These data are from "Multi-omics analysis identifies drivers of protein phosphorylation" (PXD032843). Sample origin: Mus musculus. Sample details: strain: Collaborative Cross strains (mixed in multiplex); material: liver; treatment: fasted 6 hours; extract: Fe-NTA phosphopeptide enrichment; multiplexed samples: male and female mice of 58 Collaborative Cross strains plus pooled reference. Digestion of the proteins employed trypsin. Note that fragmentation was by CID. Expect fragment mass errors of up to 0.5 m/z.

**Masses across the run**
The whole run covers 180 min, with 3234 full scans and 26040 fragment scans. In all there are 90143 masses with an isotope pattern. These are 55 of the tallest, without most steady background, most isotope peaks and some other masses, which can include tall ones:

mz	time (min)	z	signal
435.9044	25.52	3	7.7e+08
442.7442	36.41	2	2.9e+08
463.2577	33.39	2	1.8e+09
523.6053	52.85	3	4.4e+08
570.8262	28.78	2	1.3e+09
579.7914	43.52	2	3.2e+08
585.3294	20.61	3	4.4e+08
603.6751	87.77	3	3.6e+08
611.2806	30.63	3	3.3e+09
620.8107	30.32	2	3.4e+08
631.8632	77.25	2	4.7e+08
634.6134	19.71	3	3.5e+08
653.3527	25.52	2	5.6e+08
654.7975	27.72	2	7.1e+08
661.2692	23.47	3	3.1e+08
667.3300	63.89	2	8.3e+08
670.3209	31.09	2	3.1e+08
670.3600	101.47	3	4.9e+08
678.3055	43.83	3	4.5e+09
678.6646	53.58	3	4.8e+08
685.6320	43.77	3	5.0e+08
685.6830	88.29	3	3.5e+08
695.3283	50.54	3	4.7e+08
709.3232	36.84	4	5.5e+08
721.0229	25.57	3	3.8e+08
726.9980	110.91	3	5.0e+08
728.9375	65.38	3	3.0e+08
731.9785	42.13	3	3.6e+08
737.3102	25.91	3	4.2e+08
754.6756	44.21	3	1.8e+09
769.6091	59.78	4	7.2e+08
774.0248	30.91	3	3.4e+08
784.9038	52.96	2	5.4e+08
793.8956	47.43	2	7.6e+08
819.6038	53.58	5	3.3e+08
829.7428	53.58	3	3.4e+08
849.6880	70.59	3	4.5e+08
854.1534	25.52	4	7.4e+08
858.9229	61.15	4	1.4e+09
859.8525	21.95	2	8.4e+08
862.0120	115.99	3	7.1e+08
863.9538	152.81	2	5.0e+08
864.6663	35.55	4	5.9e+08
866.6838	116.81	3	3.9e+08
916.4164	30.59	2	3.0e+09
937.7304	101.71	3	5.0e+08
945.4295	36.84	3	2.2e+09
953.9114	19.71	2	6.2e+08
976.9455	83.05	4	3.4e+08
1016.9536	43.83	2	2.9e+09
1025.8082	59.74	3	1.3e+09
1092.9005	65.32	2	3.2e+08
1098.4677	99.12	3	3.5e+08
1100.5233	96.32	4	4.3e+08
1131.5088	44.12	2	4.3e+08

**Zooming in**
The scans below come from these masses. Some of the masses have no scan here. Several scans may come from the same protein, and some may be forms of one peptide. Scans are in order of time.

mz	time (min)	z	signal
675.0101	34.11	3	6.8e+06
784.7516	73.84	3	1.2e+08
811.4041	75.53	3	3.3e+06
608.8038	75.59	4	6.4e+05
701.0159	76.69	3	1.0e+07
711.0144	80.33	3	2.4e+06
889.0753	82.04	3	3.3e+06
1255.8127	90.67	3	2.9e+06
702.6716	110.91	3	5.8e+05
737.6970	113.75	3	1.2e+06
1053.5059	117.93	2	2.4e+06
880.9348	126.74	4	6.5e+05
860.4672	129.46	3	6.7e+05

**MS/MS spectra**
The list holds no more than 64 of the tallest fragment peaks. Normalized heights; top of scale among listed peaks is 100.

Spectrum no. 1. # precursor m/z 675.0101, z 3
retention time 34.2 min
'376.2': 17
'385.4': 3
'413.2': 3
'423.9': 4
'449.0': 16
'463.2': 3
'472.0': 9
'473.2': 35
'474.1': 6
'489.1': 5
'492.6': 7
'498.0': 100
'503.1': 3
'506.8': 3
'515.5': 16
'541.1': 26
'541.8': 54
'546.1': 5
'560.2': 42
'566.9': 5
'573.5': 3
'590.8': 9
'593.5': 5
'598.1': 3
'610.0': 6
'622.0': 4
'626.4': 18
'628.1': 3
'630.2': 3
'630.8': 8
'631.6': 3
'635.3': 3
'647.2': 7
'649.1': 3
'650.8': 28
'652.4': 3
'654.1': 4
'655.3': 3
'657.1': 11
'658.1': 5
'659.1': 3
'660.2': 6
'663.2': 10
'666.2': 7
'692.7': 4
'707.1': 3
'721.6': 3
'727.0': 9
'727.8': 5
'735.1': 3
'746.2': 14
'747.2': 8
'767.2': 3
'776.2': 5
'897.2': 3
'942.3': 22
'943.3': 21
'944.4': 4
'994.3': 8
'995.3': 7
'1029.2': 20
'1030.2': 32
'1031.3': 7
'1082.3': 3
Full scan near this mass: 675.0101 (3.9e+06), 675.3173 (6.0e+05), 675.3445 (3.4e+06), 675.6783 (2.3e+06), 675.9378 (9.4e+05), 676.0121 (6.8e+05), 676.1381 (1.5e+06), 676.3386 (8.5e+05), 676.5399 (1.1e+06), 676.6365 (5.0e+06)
What each peak is:
- y1, 376.2
- y5++ or y6-H3PO4++, 449.0
- b8++, 472.0
- y2, 473.2
- y2 13C, 474.1
- y6++, 498.0
- b9++, 515.5
- y7++, 541.1
- y8++, 590.8
- y9-NH3++ or y9-H2O++, 630.8
- b13-H3PO4++, 727.0
- b6, 746.2
- b6 13C, 747.2
- y5, 897.2
- b8, 942.3
- y6, 994.3
- b9, 1029.2
Possible peptides:
1. [TMT6plex]-GTPSSSPVSPQES[Phospho]PK[TMT6plex]: 0.98
Protein: Sorbin and SH3 domain-containing protein 1 (Sorbs1, Q62417)

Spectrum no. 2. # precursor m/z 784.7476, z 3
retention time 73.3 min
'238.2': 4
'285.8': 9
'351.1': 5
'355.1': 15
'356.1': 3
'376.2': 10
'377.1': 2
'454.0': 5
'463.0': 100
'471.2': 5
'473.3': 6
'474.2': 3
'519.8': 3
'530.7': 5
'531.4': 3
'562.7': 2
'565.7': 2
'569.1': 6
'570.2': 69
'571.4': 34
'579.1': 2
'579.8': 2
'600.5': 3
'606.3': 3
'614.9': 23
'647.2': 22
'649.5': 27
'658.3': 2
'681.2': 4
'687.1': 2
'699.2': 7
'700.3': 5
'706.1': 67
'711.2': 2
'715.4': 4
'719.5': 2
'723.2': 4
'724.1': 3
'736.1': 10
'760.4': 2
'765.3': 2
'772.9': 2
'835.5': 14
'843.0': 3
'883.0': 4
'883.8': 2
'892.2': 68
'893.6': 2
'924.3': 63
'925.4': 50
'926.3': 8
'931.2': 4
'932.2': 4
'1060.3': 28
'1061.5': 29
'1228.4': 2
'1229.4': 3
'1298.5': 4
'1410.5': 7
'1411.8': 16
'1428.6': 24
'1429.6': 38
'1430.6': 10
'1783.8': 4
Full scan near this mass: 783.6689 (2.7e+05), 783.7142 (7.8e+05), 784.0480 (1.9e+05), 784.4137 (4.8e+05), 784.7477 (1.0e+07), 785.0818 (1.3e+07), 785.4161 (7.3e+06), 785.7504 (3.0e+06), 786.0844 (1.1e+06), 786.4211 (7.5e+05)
What each peak is:
- y3++, 285.8
- y1, 376.2
- y1 13C, 377.1
- y6++, 463.0
- b3-H3PO4, 471.2
- y2, 473.3
- y8++, 562.7
- b10-H3PO4++, 565.7
- b3, 569.1
- y3, 570.2
- y3 13C, 571.4
- b9++, 579.1
- b10++, 614.9
- y10++, 647.2
- b11-H2O++, 649.5
- b11++, 658.3
- y4-H2O, 681.2
- y4, 699.2
- y11++, 711.2
- y14-NH3++ or y14-H2O++, 835.5
- b15-H3PO4++, 843.0
- b15-H2O++, 883.0
- y15++ or b15++, 892.2
- y6, 924.3
- b8, 1060.3
- b10, 1228.4
- b12-H2O, 1410.5
- b12, 1428.6
- y15, 1783.8
Possible peptides:
1. [TMT6plex]-SAT[Phospho]PPPAEPASLPQEPPK[TMT6plex]: 0.70
2. [TMT6plex]-S[Phospho]ATPPPAEPASLPQEPPK[TMT6plex]: 0.30
Same sequence; the site is what is uncertain.
Protein: Ras GTPase-activating protein-binding protein 2 (G3bp2, Q3U931)

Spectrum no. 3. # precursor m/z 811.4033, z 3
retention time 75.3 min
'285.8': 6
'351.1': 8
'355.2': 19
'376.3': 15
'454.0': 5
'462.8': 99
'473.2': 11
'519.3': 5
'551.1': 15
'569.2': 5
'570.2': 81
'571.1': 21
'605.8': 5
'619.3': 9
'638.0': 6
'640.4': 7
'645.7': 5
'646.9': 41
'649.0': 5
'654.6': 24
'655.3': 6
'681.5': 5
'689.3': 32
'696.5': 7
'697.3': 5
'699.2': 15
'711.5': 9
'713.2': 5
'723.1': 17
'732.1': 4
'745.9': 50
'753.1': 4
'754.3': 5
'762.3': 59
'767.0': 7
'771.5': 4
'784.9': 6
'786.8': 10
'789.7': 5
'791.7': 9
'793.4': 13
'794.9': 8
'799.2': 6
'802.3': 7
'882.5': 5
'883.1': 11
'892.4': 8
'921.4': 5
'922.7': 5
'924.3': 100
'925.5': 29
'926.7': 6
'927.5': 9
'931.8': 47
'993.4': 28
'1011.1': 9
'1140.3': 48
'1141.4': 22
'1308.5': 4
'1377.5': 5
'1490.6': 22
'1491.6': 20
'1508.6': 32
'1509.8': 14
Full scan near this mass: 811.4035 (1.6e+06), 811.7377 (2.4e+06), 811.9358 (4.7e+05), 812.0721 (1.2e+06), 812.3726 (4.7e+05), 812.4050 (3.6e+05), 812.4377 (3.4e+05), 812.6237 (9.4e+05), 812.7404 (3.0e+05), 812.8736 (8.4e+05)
What each peak is:
- y3++, 285.8
- y1, 376.3
- y6++, 462.8
- y2, 473.2
- y7++, 519.3
- b3-H3PO4, 551.1
- y3, 570.2
- y3 13C, 571.1
- b10-H3PO4++, 605.8
- b9++, 619.3
- b10-H2O++, 645.7
- y10++, 646.9
- b3, 649.0
- b10++, 654.6
- b11-H2O++, 689.3
- y4, 699.2
- y11++, 711.5
- b12-H2O++ or b4, 745.9
- b13-H3PO4++, 754.3
- y13-NH3++ or y13-H2O++, 786.8
- b15-H3PO4++ or y15-H2O++, 883.1
- y15++, 892.4
- b15-H2O++, 922.7
- y6, 924.3
- y6 13C, 925.5
- b15++, 931.8
- b7, 1011.1
- b8, 1140.3
- b8 13C, 1141.4
- b10, 1308.5
- b12-H2O, 1490.6
- b12-H2O 13C, 1491.6
- b12, 1508.6
Possible peptides:
1. [TMT6plex]-S[Phospho]AT[Phospho]PPPAEPASLPQEPPK[TMT6plex]: 0.99
Protein: Ras GTPase-activating protein-binding protein 2 (G3bp2, Q3U931)

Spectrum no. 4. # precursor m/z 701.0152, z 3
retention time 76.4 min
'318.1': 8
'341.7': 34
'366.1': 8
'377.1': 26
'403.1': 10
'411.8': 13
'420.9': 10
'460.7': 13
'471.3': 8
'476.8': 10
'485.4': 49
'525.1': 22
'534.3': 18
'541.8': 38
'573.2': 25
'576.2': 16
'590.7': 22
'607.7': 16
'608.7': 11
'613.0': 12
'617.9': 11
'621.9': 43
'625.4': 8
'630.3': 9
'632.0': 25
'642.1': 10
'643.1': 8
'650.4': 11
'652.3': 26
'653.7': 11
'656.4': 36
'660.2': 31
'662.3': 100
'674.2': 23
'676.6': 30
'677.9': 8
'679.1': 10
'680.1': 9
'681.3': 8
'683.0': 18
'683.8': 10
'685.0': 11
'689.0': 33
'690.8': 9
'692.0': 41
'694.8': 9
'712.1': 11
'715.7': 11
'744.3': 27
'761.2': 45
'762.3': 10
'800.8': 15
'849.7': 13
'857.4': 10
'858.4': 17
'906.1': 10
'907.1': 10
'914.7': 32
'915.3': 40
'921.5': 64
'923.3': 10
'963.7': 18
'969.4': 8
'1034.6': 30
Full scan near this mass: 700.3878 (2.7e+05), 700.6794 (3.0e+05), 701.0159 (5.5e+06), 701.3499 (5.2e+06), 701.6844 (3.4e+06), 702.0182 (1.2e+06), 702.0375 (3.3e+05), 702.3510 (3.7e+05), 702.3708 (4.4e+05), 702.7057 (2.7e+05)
What each peak is:
- b4-H3PO4++, 341.7
- b5-H3PO4++, 377.1
- y3, 403.1
- b6-H3PO4++, 420.9
- b7-H3PO4++, 485.4
- b7++, 534.3
- b8-H3PO4++, 541.8
- y5, 573.2
- b8++, 590.7
- b9-H3PO4++, 621.9
- y6, 660.2
- b12-H3PO4++ or y7-NH3, 744.3
- y7, 761.2
- b13-H3PO4++, 800.8
- b14-H3PO4++, 857.4
- y15++, 858.4
- b15-H3PO4++, 915.3
- y8, 921.5
- b7-H3PO4, 969.4
- y9, 1034.6
Possible peptides:
1. [TMT6plex]-RQVS[Phospho]ASELC[Carbamidomethyl]TSGILDR: 0.90
2. [TMT6plex]-RQVSAS[Phospho]ELC[Carbamidomethyl]TSGILDR: 0.05
Same sequence; the site is what is uncertain.
Protein: Epiplakin (Eppk1, Q8R0W0)

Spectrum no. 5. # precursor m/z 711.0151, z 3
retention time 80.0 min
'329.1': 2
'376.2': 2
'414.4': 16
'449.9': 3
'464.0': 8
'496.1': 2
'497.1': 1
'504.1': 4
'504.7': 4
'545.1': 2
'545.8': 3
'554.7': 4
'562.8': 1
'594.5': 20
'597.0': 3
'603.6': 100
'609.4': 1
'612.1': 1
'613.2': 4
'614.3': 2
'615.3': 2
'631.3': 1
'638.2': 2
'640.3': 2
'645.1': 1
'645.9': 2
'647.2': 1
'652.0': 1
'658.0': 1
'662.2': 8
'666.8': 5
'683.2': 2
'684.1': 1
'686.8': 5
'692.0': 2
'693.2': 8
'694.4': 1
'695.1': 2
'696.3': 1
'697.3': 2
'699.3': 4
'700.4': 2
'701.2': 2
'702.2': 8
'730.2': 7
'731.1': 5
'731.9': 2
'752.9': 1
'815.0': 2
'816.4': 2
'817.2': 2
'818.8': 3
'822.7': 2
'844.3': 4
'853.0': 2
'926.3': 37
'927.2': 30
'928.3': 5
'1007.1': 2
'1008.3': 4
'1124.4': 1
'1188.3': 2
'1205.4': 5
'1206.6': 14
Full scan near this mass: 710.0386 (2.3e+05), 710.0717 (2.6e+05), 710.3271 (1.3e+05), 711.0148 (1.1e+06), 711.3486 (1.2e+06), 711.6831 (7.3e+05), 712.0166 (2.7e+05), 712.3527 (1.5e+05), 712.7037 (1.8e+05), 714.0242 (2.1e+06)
What each peak is:
- y3, 329.1
- b6++, 414.4
- b7++, 464.0
- y4, 496.1
- y9++, 504.1
- y11-H2O++ or y11-NH3++, 594.5
- y5, 597.0
- y11++, 603.6
- y6-NH3, 693.2
- b5, 730.2
- b7, 926.3
- y11, 1205.4
- y12-H3PO4, 1206.6
Possible peptides:
1. [TMT6plex]-AGEQDPVPTPAELTS[Phospho]PGR: 0.95
Protein: Sorbin and SH3 domain-containing protein 1 (Sorbs1, Q62417)

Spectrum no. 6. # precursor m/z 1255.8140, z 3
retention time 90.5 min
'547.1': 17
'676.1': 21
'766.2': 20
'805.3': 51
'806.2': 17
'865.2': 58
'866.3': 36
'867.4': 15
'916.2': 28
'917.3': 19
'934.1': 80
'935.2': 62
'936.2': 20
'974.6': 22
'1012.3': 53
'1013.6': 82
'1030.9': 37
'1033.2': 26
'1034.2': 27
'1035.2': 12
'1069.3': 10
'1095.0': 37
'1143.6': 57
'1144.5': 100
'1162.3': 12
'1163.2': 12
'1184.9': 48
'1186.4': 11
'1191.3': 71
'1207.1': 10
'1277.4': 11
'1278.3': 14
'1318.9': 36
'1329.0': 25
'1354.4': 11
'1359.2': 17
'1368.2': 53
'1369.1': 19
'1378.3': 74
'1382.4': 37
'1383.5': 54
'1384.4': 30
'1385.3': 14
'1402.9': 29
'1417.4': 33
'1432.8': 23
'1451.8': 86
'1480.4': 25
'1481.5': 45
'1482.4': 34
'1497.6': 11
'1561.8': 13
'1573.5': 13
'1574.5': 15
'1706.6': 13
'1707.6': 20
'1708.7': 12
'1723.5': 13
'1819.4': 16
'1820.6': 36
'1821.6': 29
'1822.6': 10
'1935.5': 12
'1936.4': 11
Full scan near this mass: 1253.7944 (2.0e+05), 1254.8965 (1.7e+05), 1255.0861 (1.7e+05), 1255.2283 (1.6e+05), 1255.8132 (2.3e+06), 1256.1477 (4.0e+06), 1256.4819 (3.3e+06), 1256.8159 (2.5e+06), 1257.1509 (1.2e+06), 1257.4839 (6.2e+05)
What each peak is:
- y4, 547.1
- y5, 676.1
- b4, 766.2
- y6, 805.3
- y6 13C, 806.2
- b5, 865.2
- b5 13C, 866.3
- y14++ or y7-H2O, 916.2
- y7, 934.1
- b6, 1012.3
- y16++, 1030.9
- y8, 1033.2
- b7, 1069.3
- y17++, 1095.0
- y18++, 1143.6
- y9, 1162.3
- y10, 1277.4
- b10-H3PO4, 1382.4
- b10, 1480.4
- b22++, 1481.5
- y12 or y26-H3PO4++, 1573.5
- b12, 1706.6
- b13, 1819.4
Possible peptides:
1. [TMT6plex]-YEDEVFGDS[Phospho]EPELDEES[Phospho]EDEVEEEQEDR: 0.99
Protein: Ras GTPase-activating protein-binding protein 2 (G3bp2, Q3U931)

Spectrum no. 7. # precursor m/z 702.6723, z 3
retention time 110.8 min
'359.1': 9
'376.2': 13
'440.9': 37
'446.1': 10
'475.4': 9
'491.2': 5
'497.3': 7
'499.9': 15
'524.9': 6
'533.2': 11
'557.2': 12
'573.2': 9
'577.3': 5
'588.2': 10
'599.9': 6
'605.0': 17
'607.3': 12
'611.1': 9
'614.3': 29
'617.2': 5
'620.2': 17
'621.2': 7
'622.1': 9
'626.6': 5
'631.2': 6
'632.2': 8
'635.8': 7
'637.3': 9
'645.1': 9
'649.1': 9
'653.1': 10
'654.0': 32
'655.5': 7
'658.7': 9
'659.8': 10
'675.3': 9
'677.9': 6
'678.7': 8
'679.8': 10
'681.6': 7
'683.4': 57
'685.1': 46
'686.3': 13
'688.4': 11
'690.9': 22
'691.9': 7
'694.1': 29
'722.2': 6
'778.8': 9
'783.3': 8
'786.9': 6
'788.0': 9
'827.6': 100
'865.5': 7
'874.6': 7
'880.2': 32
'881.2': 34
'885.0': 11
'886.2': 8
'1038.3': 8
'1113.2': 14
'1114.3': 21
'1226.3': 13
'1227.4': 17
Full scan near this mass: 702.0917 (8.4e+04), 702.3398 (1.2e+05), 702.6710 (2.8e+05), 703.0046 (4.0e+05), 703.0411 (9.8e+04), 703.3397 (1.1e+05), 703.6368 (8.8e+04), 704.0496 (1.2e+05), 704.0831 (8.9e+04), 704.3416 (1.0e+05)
What each peak is:
- y3, 359.1
- y8++, 440.9
- y4, 446.1
- y9++, 497.3
- y5, 533.2
- b3, 607.3
- y11++, 611.1
- y6, 620.2
- y6 13C, 621.2
- b4, 722.2
- y7, 783.3
- b13-H2O++, 865.5
- y8, 880.2
- b7, 1113.2
- b8, 1226.3
Possible peptides:
1. [TMT6plex]-T[Phospho]PVDYIDLPYSSSPSR: 0.50
2. [TMT6plex]-TPVDY[Phospho]IDLPYSSSPSR: 0.50
Same sequence; the site is what is uncertain.
Protein: Sorbin and SH3 domain-containing protein 1 (Sorbs1, Q62417)

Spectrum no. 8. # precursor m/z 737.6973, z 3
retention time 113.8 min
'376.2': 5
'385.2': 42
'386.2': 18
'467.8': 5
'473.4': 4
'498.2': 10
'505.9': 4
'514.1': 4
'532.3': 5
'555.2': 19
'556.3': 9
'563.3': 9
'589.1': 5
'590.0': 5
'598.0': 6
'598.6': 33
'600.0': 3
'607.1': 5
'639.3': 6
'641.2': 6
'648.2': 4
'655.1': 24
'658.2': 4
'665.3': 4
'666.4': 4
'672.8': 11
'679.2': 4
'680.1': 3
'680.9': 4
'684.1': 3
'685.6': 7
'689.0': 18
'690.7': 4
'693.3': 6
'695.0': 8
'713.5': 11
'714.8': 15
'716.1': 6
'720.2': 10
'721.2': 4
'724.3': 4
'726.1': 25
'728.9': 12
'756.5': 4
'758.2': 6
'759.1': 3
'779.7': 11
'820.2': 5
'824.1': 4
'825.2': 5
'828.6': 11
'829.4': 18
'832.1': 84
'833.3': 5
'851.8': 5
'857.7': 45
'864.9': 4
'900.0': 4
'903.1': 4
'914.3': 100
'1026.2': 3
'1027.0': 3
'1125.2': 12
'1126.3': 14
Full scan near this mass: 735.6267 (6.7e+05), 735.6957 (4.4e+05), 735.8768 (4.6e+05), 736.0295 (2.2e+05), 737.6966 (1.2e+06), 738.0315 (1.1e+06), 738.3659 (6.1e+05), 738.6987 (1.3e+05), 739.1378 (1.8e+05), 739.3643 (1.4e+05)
What each peak is:
- y3, 385.2
- y4, 498.2
- y5, 555.2
- y5 13C, 556.3
- b8++, 563.3
- b11++, 714.8
- b13-H3PO4++ or b12++, 779.7
- b13++, 828.6
- b14++, 857.7
- b15-H3PO4++, 864.9
- b15++, 914.3
- b7, 1026.2
- b8, 1125.2
Possible peptides:
1. [TMT6plex]-SAQDLS[Phospho]DVSTDEVGIPLR: 0.40
2. [TMT6plex]-S[Phospho]AQDLSDVSTDEVGIPLR: 0.35
3. [TMT6plex]-SAQDLSDVS[Phospho]TDEVGIPLR: 0.10
4. something unlisted: 0.15
Same sequence; the site is what is uncertain.
Protein: Sorbin and SH3 domain-containing protein 1 (Sorbs1, Q62417)

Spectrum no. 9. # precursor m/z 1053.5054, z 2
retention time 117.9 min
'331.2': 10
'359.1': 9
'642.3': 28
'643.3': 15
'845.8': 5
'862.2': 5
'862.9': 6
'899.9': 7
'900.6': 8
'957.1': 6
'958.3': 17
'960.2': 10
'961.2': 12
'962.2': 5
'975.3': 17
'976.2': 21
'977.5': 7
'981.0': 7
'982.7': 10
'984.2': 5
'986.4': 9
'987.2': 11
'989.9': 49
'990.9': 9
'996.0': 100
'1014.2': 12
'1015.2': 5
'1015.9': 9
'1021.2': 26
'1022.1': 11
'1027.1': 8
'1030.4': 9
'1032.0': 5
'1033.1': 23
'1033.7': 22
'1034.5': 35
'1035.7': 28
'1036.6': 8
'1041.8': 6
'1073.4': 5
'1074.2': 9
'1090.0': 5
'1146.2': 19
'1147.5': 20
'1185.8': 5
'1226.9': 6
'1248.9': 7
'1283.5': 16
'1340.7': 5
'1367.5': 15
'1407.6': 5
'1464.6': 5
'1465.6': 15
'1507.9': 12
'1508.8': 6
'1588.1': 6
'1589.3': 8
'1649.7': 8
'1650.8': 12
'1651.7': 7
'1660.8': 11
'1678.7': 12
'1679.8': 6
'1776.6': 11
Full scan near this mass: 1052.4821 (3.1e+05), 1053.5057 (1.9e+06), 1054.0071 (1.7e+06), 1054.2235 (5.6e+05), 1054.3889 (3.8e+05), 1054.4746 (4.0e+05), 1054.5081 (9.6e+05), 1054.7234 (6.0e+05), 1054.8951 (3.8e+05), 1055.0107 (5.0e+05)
What each peak is:
- b1, 331.2
- y3, 359.1
- b4, 642.3
- b4 13C, 643.3
- y8-H3PO4, 862.2
- b6-H2O, 900.6
- y8, 960.2
- y9-H3PO4, 975.3
- y9, 1073.4
- y11-H2O, 1283.5
- y12, 1464.6
- a11, 1465.6
- b13-H3PO4, 1649.7
- y14-H2O, 1660.8
- y14, 1678.7
- y14 13C, 1679.8
Possible peptides:
1. [TMT6plex]-TPVDYIDLPYSSS[Phospho]PSR: 0.45
2. [TMT6plex]-TPVDYIDLPYS[Phospho]SSPSR: 0.30
3. [TMT6plex]-TPVDYIDLPYSS[Phospho]SPSR: 0.20
Same sequence; the site is what is uncertain.
Protein: Sorbin and SH3 domain-containing protein 1 (Sorbs1, Q62417)

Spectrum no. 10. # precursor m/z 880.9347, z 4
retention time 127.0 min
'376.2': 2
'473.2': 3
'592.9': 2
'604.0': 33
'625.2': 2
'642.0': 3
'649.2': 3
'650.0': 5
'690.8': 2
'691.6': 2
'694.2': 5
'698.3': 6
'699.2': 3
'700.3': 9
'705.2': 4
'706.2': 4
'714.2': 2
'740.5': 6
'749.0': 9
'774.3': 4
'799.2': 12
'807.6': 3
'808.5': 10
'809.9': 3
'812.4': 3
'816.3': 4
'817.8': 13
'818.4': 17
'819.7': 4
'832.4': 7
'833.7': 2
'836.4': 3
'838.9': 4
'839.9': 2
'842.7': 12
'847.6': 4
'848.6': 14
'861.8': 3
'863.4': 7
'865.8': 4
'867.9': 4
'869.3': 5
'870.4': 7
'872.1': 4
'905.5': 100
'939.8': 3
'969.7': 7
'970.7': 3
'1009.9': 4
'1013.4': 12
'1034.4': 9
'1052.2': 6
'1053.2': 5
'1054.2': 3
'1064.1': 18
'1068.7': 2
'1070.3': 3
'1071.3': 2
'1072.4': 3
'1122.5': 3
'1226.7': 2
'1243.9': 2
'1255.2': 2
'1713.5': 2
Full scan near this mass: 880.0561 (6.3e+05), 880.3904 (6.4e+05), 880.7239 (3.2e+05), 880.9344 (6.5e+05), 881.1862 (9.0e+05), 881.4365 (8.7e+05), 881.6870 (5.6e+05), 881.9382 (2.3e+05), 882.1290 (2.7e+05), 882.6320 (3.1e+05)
What each peak is:
- y1, 376.2
- y14+++, 604.0
- b12-H3PO4++, 700.3
- b5, 705.2
- b12++, 749.0
- b6-H3PO4, 774.3
- y20+++, 817.8
- y15++, 969.7
- y16++ or y7-H2O, 1013.4
Possible peptides:
1. [TMT6plex]-MSSAVS[Phospho]PTPDITSEPPGYIYSSNFHAVK[TMT6plex]: 0.75
2. [TMT6plex]-MSSAVSPT[Phospho]PDITSEPPGYIYSSNFHAVK[TMT6plex]: 0.10
3. something unlisted: 0.15
Same sequence; the site is what is uncertain.
Protein: a variant or close relative of Sorbin and SH3 domain-containing protein 1 (Sorbs1, Q62417)

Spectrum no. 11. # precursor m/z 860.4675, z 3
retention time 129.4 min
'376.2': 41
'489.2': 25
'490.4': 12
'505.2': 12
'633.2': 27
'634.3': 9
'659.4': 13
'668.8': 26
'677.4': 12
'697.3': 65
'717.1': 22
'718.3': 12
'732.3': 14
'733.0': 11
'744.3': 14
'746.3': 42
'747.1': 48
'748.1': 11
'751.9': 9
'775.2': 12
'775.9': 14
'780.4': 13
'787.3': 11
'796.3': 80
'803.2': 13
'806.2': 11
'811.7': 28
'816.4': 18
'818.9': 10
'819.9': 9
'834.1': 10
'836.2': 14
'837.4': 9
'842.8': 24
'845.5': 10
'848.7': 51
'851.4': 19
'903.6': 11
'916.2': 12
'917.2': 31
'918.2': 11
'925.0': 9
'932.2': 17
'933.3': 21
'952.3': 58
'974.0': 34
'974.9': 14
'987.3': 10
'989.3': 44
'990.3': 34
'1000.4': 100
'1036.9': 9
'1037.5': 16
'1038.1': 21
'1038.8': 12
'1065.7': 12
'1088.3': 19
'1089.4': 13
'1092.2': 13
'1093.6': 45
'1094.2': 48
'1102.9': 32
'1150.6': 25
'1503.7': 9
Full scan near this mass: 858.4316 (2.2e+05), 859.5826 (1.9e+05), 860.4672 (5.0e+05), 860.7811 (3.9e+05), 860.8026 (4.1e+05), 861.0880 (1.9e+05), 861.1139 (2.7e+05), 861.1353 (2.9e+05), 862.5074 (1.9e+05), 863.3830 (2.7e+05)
What each peak is:
- y1, 376.2
- y2, 505.2
- y3, 633.2
- y3 13C, 634.3
- b12-H3PO4++ or b11++, 697.3
- y4, 746.3
- b13-H3PO4++ or b4-H2O, 747.1
- b14-H3PO4++, 775.2
- b13++ or b5-H3PO4, 796.3
- b16++, 917.2
- b17-H3PO4++, 925.0
- y6, 932.2
- b17++, 974.0
- y7, 989.3
- y7 13C, 990.3
- b18++, 1038.1
- y8, 1088.3
- y8 13C, 1089.4
- b19-H2O++, 1093.6
- b7, 1094.2
- b19++, 1102.9
Possible peptides:
1. [TMT6plex]-RLS[Phospho]VEEAVAAGVVGGEIQEK[TMT6plex]: 0.99
Protein: Epiplakin (Eppk1, Q8R0W0)

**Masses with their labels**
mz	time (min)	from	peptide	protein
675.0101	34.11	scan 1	[TMT6plex]-GTPSSSPVSPQES[Phospho]PK[TMT6plex]	Sorbs1
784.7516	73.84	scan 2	[TMT6plex]-SAT[Phospho]PPPAEPASLPQEPPK[TMT6plex] (site uncertain)	G3bp2
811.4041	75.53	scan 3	[TMT6plex]-S[Phospho]AT[Phospho]PPPAEPASLPQEPPK[TMT6plex]	G3bp2
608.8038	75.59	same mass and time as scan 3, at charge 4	[TMT6plex]-S[Phospho]AT[Phospho]PPPAEPASLPQEPPK[TMT6plex]	G3bp2
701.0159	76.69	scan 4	[TMT6plex]-RQVS[Phospho]ASELC[Carbamidomethyl]TSGILDR (site uncertain)	Eppk1
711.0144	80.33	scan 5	[TMT6plex]-AGEQDPVPTPAELTS[Phospho]PGR	Sorbs1
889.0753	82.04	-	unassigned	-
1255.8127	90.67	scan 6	[TMT6plex]-YEDEVFGDS[Phospho]EPELDEES[Phospho]EDEVEEEQEDR	G3bp2
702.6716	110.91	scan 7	[TMT6plex]-T[Phospho]PVDYIDLPYSSSPSR (site uncertain)	Sorbs1
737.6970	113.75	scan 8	[TMT6plex]-SAQDLS[Phospho]DVSTDEVGIPLR (site uncertain)	Sorbs1
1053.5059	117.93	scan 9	[TMT6plex]-TPVDYIDLPYSSS[Phospho]PSR (site uncertain)	Sorbs1
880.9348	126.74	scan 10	[TMT6plex]-MSSAVS[Phospho]PTPDITSEPPGYIYSSNFHAVK[TMT6plex] (site uncertain)	a variant or close relative of Sorbs1
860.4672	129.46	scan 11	[TMT6plex]-RLS[Phospho]VEEAVAAGVVGGEIQEK[TMT6plex]	Eppk1

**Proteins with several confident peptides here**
- Scans 1, 5, 7, 8, 9 and 10: 5 peptides of Sorbin and SH3 domain-containing protein 1 (Sorbs1, Q62417) or of its close relatives.
- Scans 2, 3 and 6: 2 peptides of Ras GTPase-activating protein-binding protein 2 (G3bp2, Q3U931). These scans cover residues 133-160 and 225-242 of its 448 residues.
- Scans 4 and 11: 2 peptides of Epiplakin (Eppk1, Q8R0W0). These scans cover residues 2288-2307 and 2702-2717 of its 6548 residues.